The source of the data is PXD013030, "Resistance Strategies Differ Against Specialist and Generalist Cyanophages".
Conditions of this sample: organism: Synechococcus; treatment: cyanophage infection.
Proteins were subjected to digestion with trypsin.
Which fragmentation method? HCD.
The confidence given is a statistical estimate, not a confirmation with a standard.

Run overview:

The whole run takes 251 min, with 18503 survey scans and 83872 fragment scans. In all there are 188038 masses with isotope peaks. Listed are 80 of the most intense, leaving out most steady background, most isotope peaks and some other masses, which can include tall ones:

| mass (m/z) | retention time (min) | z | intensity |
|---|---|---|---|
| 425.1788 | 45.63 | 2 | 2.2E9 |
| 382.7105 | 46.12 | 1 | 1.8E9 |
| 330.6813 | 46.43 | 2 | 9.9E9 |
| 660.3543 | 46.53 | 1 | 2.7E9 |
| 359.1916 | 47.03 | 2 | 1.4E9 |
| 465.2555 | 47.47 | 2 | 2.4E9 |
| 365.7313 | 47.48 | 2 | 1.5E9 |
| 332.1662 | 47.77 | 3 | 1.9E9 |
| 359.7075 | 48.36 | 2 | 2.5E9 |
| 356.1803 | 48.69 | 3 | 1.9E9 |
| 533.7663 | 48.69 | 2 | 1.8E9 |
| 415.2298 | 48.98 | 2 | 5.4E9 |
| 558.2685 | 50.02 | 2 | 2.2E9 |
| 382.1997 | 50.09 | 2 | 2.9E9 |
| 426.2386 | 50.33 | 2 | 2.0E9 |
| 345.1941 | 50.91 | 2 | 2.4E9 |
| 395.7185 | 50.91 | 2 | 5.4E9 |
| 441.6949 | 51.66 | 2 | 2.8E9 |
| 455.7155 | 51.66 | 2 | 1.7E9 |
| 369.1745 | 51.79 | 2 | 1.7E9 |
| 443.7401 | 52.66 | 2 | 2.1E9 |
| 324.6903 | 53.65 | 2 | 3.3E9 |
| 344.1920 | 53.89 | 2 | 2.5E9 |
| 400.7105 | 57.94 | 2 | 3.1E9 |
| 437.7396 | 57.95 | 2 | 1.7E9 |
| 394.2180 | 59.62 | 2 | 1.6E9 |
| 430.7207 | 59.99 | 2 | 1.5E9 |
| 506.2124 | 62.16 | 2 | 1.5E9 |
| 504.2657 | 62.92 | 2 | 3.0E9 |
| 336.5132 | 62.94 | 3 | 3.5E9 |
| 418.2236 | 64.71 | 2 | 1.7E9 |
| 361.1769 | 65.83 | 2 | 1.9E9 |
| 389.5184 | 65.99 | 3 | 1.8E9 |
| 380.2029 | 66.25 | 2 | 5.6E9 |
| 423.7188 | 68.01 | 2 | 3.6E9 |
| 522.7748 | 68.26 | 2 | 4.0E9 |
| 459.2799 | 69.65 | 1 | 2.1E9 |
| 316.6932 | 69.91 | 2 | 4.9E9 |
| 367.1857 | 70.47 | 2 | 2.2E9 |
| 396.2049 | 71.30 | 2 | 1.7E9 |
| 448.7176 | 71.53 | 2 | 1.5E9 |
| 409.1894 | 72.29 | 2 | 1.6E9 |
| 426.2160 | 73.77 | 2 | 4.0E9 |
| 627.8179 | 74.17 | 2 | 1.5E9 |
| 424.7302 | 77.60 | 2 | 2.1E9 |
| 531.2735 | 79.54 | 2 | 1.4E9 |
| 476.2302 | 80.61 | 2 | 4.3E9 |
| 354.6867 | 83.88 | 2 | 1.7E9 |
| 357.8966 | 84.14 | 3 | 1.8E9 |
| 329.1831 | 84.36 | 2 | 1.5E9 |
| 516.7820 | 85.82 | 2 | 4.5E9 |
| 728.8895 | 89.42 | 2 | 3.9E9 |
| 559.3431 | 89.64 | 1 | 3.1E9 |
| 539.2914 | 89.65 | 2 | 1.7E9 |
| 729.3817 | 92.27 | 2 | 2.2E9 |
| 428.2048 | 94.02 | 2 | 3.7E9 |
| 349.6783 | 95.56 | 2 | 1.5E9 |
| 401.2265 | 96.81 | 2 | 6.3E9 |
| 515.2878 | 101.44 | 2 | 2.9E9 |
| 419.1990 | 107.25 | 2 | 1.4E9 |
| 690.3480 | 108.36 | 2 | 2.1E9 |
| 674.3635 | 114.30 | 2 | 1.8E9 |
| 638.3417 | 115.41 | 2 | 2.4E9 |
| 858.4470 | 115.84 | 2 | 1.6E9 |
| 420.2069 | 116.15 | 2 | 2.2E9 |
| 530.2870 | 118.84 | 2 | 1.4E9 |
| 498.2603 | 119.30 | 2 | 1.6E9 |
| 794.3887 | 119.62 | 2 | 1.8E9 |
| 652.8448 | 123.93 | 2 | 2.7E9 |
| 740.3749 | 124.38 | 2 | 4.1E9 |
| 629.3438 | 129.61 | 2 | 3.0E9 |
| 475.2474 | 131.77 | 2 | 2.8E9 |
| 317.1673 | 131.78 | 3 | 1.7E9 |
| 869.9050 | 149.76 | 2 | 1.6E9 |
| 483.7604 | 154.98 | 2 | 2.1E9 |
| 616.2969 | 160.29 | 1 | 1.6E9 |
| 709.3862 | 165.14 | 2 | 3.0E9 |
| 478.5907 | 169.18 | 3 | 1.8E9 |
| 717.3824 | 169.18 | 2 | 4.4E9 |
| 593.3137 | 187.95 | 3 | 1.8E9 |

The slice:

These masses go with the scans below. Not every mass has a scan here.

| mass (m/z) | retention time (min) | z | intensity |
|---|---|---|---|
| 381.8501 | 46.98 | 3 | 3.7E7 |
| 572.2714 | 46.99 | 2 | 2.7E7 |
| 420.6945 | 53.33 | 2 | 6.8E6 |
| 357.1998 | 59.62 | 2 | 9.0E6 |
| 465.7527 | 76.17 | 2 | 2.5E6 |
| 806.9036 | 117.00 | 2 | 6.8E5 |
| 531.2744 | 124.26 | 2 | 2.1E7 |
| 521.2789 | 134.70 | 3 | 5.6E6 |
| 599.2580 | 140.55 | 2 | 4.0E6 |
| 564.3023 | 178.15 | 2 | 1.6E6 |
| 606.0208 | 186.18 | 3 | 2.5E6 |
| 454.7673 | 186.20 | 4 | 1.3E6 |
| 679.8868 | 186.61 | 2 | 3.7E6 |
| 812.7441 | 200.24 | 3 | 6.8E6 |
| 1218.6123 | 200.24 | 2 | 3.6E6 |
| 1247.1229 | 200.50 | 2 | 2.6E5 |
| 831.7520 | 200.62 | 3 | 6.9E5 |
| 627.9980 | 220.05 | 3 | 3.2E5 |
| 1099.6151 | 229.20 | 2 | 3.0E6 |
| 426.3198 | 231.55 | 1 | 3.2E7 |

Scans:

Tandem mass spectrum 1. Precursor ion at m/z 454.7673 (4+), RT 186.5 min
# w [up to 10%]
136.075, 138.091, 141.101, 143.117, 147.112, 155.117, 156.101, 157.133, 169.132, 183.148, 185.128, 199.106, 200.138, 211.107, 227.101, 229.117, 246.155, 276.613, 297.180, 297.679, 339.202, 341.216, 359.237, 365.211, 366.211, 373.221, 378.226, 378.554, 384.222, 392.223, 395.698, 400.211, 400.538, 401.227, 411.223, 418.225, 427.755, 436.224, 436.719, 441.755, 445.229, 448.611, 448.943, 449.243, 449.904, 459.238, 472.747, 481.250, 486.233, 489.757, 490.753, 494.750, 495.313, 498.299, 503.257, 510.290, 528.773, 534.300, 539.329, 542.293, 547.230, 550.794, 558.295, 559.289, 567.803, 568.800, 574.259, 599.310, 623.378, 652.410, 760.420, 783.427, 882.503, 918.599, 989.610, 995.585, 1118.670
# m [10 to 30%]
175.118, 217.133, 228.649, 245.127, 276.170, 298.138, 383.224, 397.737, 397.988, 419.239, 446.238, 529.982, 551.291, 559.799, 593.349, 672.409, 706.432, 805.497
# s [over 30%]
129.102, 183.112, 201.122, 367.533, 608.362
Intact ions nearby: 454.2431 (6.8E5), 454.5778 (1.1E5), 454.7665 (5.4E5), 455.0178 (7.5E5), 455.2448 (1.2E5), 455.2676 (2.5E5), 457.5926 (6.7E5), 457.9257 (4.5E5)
Best candidate: DLPFKPEAIVLHPLAR (near certain)
Marked peaks: 175.118 [y1]; 201.122 [a2]; 211.107 [b2-H2O]; 228.649 [y4^2]; 229.117 [b2]; 246.155 [y2]; 297.180 [y5^2]; 298.138 [internal-PEA]; 359.237 [y3]; 373.221 [internal-PFK]; 397.737 [y14^4]; 397.988 [y14^4 13C]; 411.223 [internal-PEAI]; 419.239 [internal-HPLA]; 448.611 [y12^3]; 448.943 [y12^3 13C]; 495.313 [y9^2]; 510.290 [internal-PEAIV]; 529.982 [y14^3]; 593.349 [y5]; 608.362 [y11^2]; 623.378 [internal-PEAIVL]; 672.409 [y12^2]; 706.432 [y6]; 805.497 [y7]; 1118.670 [y10]

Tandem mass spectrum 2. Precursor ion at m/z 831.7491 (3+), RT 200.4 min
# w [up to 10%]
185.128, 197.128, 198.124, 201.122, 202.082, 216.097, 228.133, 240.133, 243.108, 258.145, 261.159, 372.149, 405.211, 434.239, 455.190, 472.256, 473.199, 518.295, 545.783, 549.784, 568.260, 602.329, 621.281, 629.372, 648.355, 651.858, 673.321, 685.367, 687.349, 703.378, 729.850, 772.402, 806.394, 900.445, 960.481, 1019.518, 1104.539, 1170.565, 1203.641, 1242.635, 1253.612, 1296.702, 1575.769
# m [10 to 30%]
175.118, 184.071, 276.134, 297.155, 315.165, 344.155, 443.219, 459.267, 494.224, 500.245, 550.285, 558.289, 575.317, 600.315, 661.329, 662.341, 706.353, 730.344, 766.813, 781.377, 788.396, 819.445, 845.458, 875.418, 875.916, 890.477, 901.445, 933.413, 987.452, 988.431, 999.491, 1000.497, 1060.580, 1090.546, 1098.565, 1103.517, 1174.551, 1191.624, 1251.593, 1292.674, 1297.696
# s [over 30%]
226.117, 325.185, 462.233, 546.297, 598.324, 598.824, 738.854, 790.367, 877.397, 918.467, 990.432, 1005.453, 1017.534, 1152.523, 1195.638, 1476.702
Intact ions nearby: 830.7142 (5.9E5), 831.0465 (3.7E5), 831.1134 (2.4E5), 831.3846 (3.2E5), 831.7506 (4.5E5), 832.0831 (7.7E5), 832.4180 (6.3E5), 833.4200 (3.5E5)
Best candidate: (cam)-GSLFLSQQVPQVFQSEDSGNIR (toss-up)
Marked peaks: 175.118 [y1]; 184.071 [b2-H2O]; 197.128 [internal-VP]; 198.124 [internal-PQ-CO]; 201.122 [internal-SL]; 202.082 [b2]; 216.097 [internal-SQ]; 226.117 [internal-PQ]; 228.133 [internal-QV]; 261.159 [internal-LF]; 276.134 [internal-FQ]; 297.155 [b3-H2O]; 315.165 [b3]; 325.185 [internal-QVP]; 344.155 [internal-SQQ]; 434.239 [a4]; 459.267 [y4]; 462.233 [b4]; 472.256 [internal-PQVF]; 494.224 [y9-H2O^2]; 546.297 [y5]; 575.317 [b5]; 600.315 [internal-PQVFQ]; 661.329 [y6]; 729.850 [y13-H2O^2]; 730.344 [y13-NH3^2]; 738.854 [y13^2]; 772.402 [b7-H2O]; 788.396 [y14^2]; 790.367 [y7]; 877.397 [y8]; 900.445 [b8-H2O]; 901.445 [b8-NH3]; 918.467 [b8]; 987.452 [y9-H2O]; 988.431 [y9-NH3]; 1000.497 [b9-NH3]; 1005.453 [y9]; 1017.534 [b9]; 1152.523 [y10]; 1242.635 [b11]; 1251.593 [y11]; 1476.702 [y13]; 1575.769 [y14]

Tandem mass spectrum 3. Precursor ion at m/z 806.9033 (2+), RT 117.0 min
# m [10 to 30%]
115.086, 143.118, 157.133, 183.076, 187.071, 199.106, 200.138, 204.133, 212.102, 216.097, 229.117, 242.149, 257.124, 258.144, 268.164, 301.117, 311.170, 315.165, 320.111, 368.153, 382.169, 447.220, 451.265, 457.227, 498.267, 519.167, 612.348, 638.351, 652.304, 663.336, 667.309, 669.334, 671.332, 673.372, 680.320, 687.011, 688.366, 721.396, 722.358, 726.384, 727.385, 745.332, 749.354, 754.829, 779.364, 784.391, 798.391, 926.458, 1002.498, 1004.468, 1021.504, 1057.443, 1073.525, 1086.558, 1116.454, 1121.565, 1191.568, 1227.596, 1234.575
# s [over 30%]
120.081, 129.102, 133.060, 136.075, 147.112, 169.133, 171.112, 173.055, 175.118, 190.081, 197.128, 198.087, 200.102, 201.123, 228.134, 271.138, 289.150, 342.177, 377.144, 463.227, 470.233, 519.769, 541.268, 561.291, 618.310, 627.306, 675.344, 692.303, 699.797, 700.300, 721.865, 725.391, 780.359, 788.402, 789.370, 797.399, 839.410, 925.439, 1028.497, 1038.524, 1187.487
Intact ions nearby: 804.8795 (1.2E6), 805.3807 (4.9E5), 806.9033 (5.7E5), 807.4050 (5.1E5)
Best candidate: AQAAQAQQQLQSAVGN (near certain)
Marked peaks: 133.060 [y1]; 173.055 [y2-NH3]; 183.076 [b2-NH3]; 190.081 [y2]; 200.102 [b2]; 228.134 [internal-AVG]; 258.144 [internal-SAV]; 271.138 [b3]; 289.150 [y3]; 315.165 [internal-SAVG]; 342.177 [b4]; 447.220 [y5]; 470.233 [b5]; 498.267 [internal-QQQL]; 541.268 [b6]; 652.304 [b7-NH3]; 669.334 [b7]; 671.332 [y7-NH3]; 688.366 [y7]; 779.364 [b8-H2O]; 780.359 [b8-NH3]; 797.399 [b8]; 798.391 [p-NH3^2]; 925.439 [b9]; 926.458 [y9-H2O]; 1021.504 [b10-NH3]; 1038.524 [b10]

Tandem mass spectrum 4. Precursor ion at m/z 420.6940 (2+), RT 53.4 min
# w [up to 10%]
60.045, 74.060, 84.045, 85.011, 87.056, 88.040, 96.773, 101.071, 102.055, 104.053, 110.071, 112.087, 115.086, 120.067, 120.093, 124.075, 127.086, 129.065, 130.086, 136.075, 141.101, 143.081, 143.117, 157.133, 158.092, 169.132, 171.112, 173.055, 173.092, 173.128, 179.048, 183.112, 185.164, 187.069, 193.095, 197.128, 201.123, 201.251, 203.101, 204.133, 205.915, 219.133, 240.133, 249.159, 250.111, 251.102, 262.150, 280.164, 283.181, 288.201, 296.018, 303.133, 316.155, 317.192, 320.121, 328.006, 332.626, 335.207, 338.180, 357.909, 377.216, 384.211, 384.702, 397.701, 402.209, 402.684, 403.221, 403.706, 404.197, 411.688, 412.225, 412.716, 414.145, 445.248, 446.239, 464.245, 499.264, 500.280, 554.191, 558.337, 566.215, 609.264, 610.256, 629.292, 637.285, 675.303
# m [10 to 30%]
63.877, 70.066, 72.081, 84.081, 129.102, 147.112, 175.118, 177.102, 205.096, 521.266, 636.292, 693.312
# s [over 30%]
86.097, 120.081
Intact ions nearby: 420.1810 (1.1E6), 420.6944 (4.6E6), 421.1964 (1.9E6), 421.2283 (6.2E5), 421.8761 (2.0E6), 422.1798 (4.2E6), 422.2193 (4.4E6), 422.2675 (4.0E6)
Best candidate: FGDGSTTR (near certain)
Marked peaks: 60.045 [imm S]; 74.060 [imm T]; 88.040 [imm D]; 112.087 [imm R-NH3]; 120.081 [imm F]; 158.092 [y1-NH3]; 173.055 [internal-GD]; 175.118 [y1]; 177.102 [a2]; 203.101 [internal-TT]; 205.096 [b2]; 320.121 [b3]; 377.216 [y3]; 411.688 [p-H2O^2]; 446.239 [y4-H2O]; 464.245 [y4]; 521.266 [y5]; 636.292 [y6]; 675.303 [y7-H2O]; 693.312 [y7]

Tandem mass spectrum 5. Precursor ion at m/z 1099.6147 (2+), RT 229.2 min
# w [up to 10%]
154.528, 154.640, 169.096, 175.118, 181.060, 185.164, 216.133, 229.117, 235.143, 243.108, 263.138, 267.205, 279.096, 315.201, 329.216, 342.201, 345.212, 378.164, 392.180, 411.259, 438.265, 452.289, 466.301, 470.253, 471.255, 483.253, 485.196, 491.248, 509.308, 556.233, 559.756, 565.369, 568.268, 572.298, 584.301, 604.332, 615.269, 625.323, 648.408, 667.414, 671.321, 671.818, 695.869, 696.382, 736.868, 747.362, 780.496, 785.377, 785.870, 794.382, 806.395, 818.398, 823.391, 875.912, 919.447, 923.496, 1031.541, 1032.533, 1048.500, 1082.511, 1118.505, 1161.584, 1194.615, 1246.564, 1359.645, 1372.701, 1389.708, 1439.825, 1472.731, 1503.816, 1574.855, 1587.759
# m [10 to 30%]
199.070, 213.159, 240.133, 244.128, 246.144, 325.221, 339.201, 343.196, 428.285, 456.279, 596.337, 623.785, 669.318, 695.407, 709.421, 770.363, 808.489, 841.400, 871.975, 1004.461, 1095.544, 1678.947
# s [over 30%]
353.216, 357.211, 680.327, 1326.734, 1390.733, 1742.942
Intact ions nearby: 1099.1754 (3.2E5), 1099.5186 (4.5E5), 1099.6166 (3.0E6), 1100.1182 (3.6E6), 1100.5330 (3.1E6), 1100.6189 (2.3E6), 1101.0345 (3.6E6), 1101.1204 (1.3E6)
Best candidate: IVSGVPAAIPVVGDFM(ox)VELLR (near certain)
Marked peaks: 175.118 [y1]; 185.164 [a2]; 213.159 [b2]; 240.133 [internal-PAA]; 244.128 [internal-VSG]; 329.216 [a4]; 339.201 [b4-H2O]; 342.201 [internal-VEL]; 343.196 [internal-VSGV]; 353.216 [internal-PAAI]; 357.211 [b4]; 428.285 [a5]; 438.265 [b5-H2O]; 456.279 [b5]; 667.414 [a8]; 695.407 [b8]; 695.869 [y12^2]; 780.496 [a9]; 808.489 [b9]; 871.975 [y16^2]; 923.496 [y7]; 1031.541 [y9-CH4SO]; 1095.544 [y9]; 1194.615 [y10]; 1326.734 [y12-CH4SO]; 1390.733 [y12]; 1439.825 [y13-CH4SO]; 1503.816 [y13]; 1574.855 [y14]; 1678.947 [y16-CH4SO]; 1742.942 [y16]

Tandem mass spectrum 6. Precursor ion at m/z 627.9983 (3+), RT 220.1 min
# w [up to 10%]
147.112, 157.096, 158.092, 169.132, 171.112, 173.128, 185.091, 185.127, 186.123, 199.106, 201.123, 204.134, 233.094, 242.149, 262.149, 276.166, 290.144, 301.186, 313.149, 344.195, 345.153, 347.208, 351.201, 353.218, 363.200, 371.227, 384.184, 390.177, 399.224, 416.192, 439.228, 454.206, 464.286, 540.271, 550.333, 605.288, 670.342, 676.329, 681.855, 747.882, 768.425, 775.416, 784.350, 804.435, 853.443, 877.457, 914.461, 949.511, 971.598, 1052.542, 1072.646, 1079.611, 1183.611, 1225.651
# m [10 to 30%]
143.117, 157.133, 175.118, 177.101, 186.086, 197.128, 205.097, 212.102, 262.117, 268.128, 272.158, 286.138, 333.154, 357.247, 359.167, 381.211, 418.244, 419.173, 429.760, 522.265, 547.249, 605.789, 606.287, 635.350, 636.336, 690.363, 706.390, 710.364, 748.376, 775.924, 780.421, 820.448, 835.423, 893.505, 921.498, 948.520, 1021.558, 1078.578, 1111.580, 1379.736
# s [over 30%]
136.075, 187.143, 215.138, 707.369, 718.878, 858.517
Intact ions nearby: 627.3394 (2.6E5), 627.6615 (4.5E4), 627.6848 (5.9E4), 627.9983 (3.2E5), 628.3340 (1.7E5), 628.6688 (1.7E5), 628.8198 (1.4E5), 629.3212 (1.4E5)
Best candidate: AGFGLPNFGQLTEAFKK(cam) (toss-up) or AGFGLPNFGQLTEAFK(cam)K (long shot)
Marked peaks for the first candidate: 186.123 [y1-H2O]; 204.134 [y1]; 333.154 [b4]; 550.333 [y4]; 670.342 [y11^2]; 710.364 [y12-NH3^2]; 718.878 [y12^2]; 775.416 [y13^2]; 780.421 [y6]; 877.457 [y15^2]; 893.505 [y7]; 1021.558 [y8]; 1078.578 [y9]; 1225.651 [y10]

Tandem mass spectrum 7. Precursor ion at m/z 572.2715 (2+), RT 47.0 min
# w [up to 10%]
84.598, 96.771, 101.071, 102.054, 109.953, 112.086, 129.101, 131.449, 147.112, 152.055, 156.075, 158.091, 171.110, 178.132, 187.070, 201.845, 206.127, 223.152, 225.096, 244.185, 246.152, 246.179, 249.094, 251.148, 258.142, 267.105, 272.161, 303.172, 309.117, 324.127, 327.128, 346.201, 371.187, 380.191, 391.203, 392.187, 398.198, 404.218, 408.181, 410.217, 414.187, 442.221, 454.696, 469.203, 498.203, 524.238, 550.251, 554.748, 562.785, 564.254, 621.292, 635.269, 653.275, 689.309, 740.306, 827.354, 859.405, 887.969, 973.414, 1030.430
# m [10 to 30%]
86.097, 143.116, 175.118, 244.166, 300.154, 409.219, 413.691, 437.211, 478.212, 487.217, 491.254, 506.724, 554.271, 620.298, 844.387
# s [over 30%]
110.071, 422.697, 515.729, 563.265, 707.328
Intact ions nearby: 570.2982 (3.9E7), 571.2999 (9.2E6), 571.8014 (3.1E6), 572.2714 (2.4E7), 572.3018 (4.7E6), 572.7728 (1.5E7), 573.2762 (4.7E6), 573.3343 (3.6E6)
Best candidate: LGEHSESTQR (near certain)
Marked peaks: 86.097 [imm L/I]; 101.071 [imm Q]; 102.054 [imm E]; 110.071 [imm H]; 112.086 [imm R-NH3]; 143.116 [a2]; 158.091 [y1-NH3]; 171.110 [b2]; 175.118 [y1]; 187.070 [internal-GE]; 225.096 [internal-HS]; 249.094 [internal-EH-H2O]; 267.105 [internal-EH]; 272.161 [a3]; 300.154 [b3]; 303.172 [y2]; 324.127 [internal-GEH]; 404.218 [y3]; 409.219 [a4]; 413.691 [y7-H2O^2]; 414.187 [y7-NH3^2]; 422.697 [y7^2]; 437.211 [b4]; 478.212 [y8-H2O^2]; 487.217 [y8^2]; 491.254 [y4]; 506.724 [y9-H2O^2]; 515.729 [y9^2]; 524.238 [b5]; 563.265 [p-H2O^2]; 620.298 [y5]; 635.269 [b6-H2O]; 689.309 [y6-H2O]; 707.328 [y6]; 827.354 [y7-NH3]; 844.387 [y7]

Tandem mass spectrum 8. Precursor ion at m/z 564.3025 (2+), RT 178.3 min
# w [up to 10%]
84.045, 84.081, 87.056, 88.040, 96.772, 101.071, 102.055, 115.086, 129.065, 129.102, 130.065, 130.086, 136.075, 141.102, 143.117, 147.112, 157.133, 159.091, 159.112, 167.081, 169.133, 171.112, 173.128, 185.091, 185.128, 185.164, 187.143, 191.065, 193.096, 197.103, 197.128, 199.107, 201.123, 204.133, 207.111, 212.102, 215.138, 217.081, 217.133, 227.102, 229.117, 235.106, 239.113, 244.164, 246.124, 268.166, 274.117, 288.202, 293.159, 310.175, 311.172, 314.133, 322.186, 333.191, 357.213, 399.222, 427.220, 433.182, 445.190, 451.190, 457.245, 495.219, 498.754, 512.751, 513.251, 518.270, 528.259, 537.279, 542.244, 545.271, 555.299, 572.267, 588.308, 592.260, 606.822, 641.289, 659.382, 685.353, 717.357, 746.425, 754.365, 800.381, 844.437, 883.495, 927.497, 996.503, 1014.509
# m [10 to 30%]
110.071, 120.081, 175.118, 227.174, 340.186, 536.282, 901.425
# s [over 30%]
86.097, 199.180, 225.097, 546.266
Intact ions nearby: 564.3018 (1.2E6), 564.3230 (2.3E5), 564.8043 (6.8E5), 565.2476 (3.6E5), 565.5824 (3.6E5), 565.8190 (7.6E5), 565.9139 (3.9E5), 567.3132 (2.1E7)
Best candidate: LLTDLDFYK (near certain)
Marked peaks: 84.081 [imm K-NH3]; 86.097 [imm L/I]; 88.040 [imm D]; 120.081 [imm F]; 129.102 [y1-H2O]; 130.086 [y1-NH3]; 136.075 [imm Y]; 147.112 [y1]; 187.143 [internal-LT-CO]; 197.128 [internal-LT-H2O]; 199.180 [a2]; 201.123 [internal-DL-CO]; 215.138 [internal-LT]; 217.081 [internal-TD]; 227.174 [b2]; 229.117 [internal-DL]; 310.175 [y2]; 445.190 [internal-TDLD]; 457.245 [y3]; 498.754 [y8-H2O^2]; 555.299 [p-H2O^2]; 572.267 [y4]; 685.353 [y5]; 800.381 [y6]; 901.425 [y7]; 996.503 [y8-H2O]; 1014.509 [y8]

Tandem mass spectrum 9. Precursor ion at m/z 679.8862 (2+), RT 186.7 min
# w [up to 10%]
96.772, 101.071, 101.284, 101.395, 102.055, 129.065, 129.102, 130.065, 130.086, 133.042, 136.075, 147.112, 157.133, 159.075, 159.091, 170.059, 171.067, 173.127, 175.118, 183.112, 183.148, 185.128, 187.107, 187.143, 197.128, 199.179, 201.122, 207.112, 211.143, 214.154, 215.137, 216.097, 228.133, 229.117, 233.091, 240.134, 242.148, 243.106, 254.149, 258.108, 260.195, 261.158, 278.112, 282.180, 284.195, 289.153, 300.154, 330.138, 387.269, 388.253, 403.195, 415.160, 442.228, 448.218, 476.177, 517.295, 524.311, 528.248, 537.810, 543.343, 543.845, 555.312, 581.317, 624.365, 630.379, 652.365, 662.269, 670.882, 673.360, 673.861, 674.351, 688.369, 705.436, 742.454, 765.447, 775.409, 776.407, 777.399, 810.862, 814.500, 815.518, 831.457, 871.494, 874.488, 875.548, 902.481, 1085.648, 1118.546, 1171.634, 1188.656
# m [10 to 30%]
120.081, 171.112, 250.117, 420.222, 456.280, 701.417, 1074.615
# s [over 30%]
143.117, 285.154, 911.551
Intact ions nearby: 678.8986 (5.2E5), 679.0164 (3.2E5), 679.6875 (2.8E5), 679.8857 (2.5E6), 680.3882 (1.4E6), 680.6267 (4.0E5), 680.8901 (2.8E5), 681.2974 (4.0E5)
Best candidate: GINYPIALEGALK (near certain)
Marked peaks: 101.071 [internal-GA-CO]; 102.055 [imm E]; 129.065 [internal-GA]; 129.102 [y1-H2O]; 130.086 [y1-NH3]; 136.075 [imm Y]; 143.117 [a2]; 147.112 [y1]; 157.133 [internal-IA-CO]; 171.112 [b2]; 183.148 [internal-PI-CO]; 185.128 [internal-IA]; 211.143 [internal-PI]; 228.133 [internal-IN]; 242.148 [internal-GAL]; 250.117 [internal-NY-CO]; 258.108 [internal-EGA]; 260.195 [y2]; 278.112 [internal-NY]; 282.180 [internal-PIA]; 285.154 [b3]; 300.154 [internal-LEG]; 388.253 [y4]; 420.222 [a4]; 448.218 [b4]; 456.280 [y9^2]; 517.295 [y5]; 528.248 [b5-NH3]; 537.810 [y10^2]; 630.379 [y6]; 670.882 [p-H2O^2]; 701.417 [y7]; 814.500 [y8]; 911.551 [y9]; 1074.615 [y10]; 1171.634 [y11-NH3]; 1188.656 [y11]

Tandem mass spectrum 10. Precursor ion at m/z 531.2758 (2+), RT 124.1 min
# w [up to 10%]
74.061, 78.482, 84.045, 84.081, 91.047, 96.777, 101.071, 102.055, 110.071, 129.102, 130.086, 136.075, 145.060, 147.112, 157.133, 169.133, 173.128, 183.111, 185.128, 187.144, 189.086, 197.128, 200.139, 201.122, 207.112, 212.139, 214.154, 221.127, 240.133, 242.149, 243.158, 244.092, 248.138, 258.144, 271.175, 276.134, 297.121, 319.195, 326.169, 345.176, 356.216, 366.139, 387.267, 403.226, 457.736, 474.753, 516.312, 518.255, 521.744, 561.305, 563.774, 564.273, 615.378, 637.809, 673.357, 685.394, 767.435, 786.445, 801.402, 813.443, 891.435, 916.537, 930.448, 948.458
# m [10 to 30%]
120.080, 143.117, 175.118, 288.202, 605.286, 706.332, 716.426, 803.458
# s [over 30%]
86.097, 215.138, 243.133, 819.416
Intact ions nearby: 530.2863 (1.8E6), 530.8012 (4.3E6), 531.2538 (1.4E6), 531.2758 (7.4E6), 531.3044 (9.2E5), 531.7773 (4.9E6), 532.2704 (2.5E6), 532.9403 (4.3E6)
Best candidate: LELTSDDLR (near certain)
Marked peaks: 74.061 [imm T]; 84.045 [imm E-H2O]; 86.097 [imm L/I]; 102.055 [imm E]; 175.118 [y1]; 189.086 [internal-TS]; 215.138 [a2]; 243.133 [b2]; 271.175 [y2-NH3]; 288.202 [y2]; 356.216 [b3]; 403.226 [y3]; 518.255 [y4]; 605.286 [y5]; 706.332 [y6]; 801.402 [y7-H2O]; 819.416 [y7]; 930.448 [y8-H2O]; 948.458 [y8]
Probable co-eluting peptide: GSISTVELVR, 2+, precursor 530.80. Ions: 145.060 [b2]; 258.144 [b3]; 345.176 [b4]; 387.267 [y3]; 516.312 [y4]; 615.378 [y5]; 716.426 [y6]; 803.458 [y7]; 916.537 [y8]

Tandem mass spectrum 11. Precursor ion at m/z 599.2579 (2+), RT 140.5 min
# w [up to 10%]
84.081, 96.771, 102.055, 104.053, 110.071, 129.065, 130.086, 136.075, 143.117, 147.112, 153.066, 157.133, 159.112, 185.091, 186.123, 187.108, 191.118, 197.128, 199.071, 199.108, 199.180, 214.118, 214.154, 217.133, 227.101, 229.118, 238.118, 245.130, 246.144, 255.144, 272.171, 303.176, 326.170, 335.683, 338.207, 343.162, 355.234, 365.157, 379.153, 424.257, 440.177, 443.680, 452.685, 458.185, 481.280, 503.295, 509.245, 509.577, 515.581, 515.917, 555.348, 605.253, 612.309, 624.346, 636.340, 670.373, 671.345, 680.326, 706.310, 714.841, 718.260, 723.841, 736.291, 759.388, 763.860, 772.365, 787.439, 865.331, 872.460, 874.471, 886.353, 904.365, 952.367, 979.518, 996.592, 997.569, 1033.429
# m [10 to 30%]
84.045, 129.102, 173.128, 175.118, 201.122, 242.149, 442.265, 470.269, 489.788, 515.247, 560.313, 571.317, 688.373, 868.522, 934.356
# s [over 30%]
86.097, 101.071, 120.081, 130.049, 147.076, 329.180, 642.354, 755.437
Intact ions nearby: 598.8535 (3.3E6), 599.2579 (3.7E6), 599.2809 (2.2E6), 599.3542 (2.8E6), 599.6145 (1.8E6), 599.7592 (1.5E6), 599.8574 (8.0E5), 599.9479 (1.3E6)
Best candidate: FPSASDMESVQ (near certain)
Marked peaks: 84.045 [imm E-H2O]; 101.071 [imm Q]; 102.055 [imm E]; 104.053 [imm M]; 120.081 [imm F]; 129.065 [y1-H2O]; 130.049 [y1-NH3]; 147.076 [y1]; 217.133 [a2]; 229.118 [y2-NH3]; 245.130 [b2]; 246.144 [y2]; 343.162 [internal-PSAS]; 458.185 [internal-PSASD]; 605.253 [b6]; 736.291 [b7]; 865.331 [b8]; 934.356 [b9-H2O]; 952.367 [b9]; 1033.429 [b10-H2O]

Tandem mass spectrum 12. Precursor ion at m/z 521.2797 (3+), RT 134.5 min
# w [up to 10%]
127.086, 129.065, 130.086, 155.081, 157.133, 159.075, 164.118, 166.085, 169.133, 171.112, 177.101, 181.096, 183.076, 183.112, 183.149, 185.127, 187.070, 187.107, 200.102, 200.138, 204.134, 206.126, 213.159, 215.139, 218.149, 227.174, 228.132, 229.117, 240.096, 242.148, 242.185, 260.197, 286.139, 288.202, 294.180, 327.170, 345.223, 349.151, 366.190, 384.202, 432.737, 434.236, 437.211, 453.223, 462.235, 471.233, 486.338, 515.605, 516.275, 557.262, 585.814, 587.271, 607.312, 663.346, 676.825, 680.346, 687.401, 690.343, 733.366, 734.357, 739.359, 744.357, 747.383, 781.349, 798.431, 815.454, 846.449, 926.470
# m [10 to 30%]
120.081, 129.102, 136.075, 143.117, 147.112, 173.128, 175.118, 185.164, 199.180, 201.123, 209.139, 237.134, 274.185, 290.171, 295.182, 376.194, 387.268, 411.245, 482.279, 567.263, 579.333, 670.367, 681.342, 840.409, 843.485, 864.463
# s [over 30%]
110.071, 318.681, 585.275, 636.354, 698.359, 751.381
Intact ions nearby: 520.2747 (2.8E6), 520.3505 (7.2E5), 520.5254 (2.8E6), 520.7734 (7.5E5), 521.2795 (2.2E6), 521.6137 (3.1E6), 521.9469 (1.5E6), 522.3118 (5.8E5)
Best candidate: HVFSNLLDGPAHVR (near certain)
Marked peaks: 110.071 [imm H]; 120.081 [imm F]; 127.086 [internal-GP-CO]; 155.081 [internal-GP]; 175.118 [y1]; 199.180 [internal-LL-CO]; 200.138 [internal-NL-CO]; 201.123 [internal-LD-CO]; 206.126 [y3^2]; 209.139 [a2]; 227.174 [internal-LL]; 228.132 [internal-NL]; 229.117 [internal-LD]; 237.134 [b2]; 274.185 [y2]; 286.139 [internal-LDG]; 290.171 [y5^2]; 318.681 [y6^2]; 349.151 [internal-FSN]; 366.190 [b3-H2O]; 376.194 [y7^2]; 384.202 [b3]; 411.245 [y3]; 432.737 [y8^2]; 453.223 [b4-H2O]; 462.235 [internal-FSNL]; 471.233 [b4]; 482.279 [y4]; 515.605 [p-NH3^3]; 567.263 [b5-H2O]; 579.333 [y5]; 585.275 [b5]; 636.354 [y6]; 663.346 [y12^2]; 670.367 [a6]; 680.346 [b6-H2O]; 698.359 [b6]; 733.366 [y7-H2O]; 734.357 [y7-NH3]; 751.381 [y7]; 846.449 [y8-H2O]; 864.463 [y8]; 926.470 [b8]

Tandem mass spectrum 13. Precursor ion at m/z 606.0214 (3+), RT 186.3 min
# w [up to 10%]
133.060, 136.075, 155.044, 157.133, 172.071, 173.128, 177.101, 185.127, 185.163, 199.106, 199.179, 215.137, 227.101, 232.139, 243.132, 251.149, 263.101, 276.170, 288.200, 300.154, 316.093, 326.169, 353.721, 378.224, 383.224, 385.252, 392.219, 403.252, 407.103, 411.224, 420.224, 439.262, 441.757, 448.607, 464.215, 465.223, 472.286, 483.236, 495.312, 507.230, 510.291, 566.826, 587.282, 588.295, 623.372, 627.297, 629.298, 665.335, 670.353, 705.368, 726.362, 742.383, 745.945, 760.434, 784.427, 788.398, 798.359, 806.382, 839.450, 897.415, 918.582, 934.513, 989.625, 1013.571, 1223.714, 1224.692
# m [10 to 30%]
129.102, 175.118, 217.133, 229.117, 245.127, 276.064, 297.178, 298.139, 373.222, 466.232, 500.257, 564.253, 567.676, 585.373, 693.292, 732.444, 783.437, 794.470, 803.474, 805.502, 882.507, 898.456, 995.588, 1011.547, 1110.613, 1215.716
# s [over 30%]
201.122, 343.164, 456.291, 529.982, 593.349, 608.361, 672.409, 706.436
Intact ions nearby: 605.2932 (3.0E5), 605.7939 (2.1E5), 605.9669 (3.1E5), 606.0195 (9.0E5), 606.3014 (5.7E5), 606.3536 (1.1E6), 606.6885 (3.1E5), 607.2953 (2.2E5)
Same neutral mass as scan 1, at another charge and at about the same time. The peaks in common include that scan's y5, y5^2, y6, y7, y9^2, y11^2, y12^2 and y14^3.
Best candidate: DLPFKPEAIVLHPLAR (near certain)
Marked peaks: 157.133 [internal-AI-CO]; 175.118 [y1]; 185.127 [internal-AI]; 199.106 [internal-PE-CO]; 201.122 [a2]; 217.133 [internal-PF-CO]; 227.101 [internal-PE]; 229.117 [b2]; 245.127 [internal-PF]; 251.149 [internal-LH]; 276.170 [internal-FK]; 297.178 [y5^2]; 298.139 [internal-PEA]; 326.169 [b3]; 353.721 [y6^2]; 373.222 [internal-PFK]; 403.252 [y7^2]; 411.224 [internal-PEAI]; 439.262 [y4-NH3]; 456.291 [y4]; 495.312 [y9^2]; 510.291 [internal-PEAIV]; 529.982 [y14^3]; 567.676 [y15^3]; 593.349 [y5]; 608.361 [y11^2]; 623.372 [internal-PEAIVL]; 670.353 [internal-PFKPEA]; 672.409 [y12^2]; 706.436 [y6]; 745.945 [y13^2]; 794.470 [y14^2]; 805.502 [y7]; 898.456 [b8]; 918.582 [y8]; 989.625 [y9]; 1011.547 [b9]; 1110.613 [b10]; 1215.716 [y11]
Probable co-eluting peptide: GNPTVEAEVLLEGGAM(ox)GR, 3+, precursor 605.97. Ions: 172.071 [b2]; 232.139 [y2]; 507.230 [y5]; 564.253 [y6]; 693.292 [y7]; 798.359 [b8]; 806.382 [y8]

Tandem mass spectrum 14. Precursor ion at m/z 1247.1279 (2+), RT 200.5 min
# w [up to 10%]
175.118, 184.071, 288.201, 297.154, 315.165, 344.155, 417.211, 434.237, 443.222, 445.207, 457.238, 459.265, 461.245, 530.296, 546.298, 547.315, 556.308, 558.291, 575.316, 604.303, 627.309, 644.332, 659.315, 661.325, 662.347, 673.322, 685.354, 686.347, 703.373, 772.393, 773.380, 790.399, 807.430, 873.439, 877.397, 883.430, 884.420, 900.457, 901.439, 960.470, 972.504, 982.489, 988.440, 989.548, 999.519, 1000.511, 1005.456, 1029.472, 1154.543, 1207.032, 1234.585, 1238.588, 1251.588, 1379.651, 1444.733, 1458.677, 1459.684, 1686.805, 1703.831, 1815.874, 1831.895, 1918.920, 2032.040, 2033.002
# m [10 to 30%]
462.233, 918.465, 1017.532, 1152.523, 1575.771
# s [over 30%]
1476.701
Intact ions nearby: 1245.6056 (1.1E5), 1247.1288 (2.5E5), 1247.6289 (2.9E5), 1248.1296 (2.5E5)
Best candidate: no reliable match

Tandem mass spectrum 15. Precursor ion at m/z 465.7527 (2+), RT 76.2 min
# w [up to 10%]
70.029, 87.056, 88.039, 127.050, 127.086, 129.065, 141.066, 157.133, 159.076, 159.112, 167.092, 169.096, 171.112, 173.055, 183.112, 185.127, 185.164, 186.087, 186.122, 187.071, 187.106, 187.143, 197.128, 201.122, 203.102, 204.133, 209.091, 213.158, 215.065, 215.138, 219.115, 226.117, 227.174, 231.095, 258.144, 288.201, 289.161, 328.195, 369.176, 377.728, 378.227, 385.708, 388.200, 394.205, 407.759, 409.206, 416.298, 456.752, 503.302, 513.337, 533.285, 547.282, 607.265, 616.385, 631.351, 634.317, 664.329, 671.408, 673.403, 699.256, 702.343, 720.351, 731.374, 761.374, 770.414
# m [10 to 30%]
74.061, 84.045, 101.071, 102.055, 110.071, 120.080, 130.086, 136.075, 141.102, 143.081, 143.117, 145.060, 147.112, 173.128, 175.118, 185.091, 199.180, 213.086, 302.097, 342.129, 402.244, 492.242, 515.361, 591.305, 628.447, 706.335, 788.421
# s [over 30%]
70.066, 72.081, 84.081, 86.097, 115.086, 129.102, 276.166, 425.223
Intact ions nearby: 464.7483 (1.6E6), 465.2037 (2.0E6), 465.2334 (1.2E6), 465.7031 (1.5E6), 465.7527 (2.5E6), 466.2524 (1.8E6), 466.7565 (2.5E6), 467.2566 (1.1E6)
Best candidate: no reliable match

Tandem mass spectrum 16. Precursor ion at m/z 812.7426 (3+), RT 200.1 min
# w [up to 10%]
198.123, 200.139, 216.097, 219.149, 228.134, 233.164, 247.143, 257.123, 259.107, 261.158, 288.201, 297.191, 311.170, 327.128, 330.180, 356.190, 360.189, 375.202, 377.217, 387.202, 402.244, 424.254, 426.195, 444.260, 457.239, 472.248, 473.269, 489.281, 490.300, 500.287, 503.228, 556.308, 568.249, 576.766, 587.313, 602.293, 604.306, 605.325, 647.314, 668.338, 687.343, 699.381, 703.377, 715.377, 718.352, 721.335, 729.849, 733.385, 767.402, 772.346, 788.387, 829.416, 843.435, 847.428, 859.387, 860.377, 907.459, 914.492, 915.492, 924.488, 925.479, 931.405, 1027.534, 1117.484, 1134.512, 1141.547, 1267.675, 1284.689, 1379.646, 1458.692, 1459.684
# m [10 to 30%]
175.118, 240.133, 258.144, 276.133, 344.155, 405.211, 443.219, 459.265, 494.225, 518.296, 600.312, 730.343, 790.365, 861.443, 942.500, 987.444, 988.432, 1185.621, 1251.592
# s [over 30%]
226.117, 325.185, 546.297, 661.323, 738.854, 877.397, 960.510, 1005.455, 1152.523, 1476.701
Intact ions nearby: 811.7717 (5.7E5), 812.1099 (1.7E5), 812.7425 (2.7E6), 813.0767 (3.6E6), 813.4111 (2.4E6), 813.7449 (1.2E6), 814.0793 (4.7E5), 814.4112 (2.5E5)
Best candidate: GSLFLSQQVPQVFQSEDSGNIR (near certain)
Marked peaks: 175.118 [y1]; 198.123 [internal-PQ-CO]; 200.139 [internal-QV-CO]; 216.097 [internal-SQ]; 219.149 [internal-VF-CO]; 226.117 [internal-PQ]; 228.134 [internal-QV]; 233.164 [internal-LF-CO]; 240.133 [b3-H2O]; 247.143 [internal-VF]; 257.123 [internal-QQ]; 258.144 [b3]; 261.158 [internal-LF]; 276.133 [internal-FQ]; 288.201 [y2]; 325.185 [internal-QVP]; 344.155 [internal-SQQ]; 356.190 [internal-QQV]; 375.202 [internal-QVF]; 377.217 [a4]; 387.202 [b4-H2O]; 402.244 [y3]; 405.211 [b4]; 424.254 [internal-VPQV]; 457.239 [internal-LSQQ]; 459.265 [y4]; 490.300 [a5]; 494.225 [y9-H2O^2]; 500.287 [b5-H2O]; 503.228 [y9^2]; 518.296 [b5]; 546.297 [y5]; 568.249 [y10-NH3^2]; 576.766 [y10^2]; 587.313 [b6-H2O]; 600.312 [internal-PQVFQ]; 605.325 [b6]; 661.323 [y6]; 687.343 [internal-PQVFQS]; 715.377 [b7-H2O]; 729.849 [y13-H2O^2]; 730.343 [y13-NH3^2]; 733.385 [b7]; 738.854 [y13^2]; 788.387 [y14^2]; 790.365 [y7]; 843.435 [b8-H2O]; 859.387 [y8-H2O]; 860.377 [y8-NH3]; 861.443 [b8]; 877.397 [y8]; 942.500 [b9-H2O]; 960.510 [b9]; 987.444 [y9-H2O]; 988.432 [y9-NH3]; 1005.455 [y9]; 1134.512 [y10-H2O]; 1152.523 [y10]; 1185.621 [b11]; 1251.592 [y11]; 1284.689 [b12]; 1379.646 [y12]; 1458.692 [y13-H2O]; 1459.684 [y13-NH3]; 1476.701 [y13]

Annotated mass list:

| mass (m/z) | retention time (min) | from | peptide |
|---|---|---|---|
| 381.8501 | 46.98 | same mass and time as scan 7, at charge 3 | LGEHSESTQR |
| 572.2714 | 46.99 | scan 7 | LGEHSESTQR |
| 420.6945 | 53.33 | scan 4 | FGDGSTTR |
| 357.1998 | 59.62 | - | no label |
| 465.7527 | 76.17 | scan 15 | no label |
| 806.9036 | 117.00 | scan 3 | AQAAQAQQQLQSAVGN |
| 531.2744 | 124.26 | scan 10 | LELTSDDLR |
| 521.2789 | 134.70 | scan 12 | HVFSNLLDGPAHVR |
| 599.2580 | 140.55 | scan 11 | FPSASDMESVQ |
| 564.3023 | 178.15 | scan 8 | LLTDLDFYK |
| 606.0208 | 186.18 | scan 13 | DLPFKPEAIVLHPLAR |
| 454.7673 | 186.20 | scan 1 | DLPFKPEAIVLHPLAR |
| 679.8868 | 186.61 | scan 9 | GINYPIALEGALK |
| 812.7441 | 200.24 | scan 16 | GSLFLSQQVPQVFQSEDSGNIR |
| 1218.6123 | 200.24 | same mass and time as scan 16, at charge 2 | GSLFLSQQVPQVFQSEDSGNIR |
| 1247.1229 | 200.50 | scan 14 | no label |
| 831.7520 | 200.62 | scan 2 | (cam)-GSLFLSQQVPQVFQSEDSGNIR (only a guess) |
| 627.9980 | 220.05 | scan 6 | AGFGLPNFGQLTEAFKK(cam) (only a guess) |
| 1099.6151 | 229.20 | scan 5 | IVSGVPAAIPVVGDFM(ox)VELLR |
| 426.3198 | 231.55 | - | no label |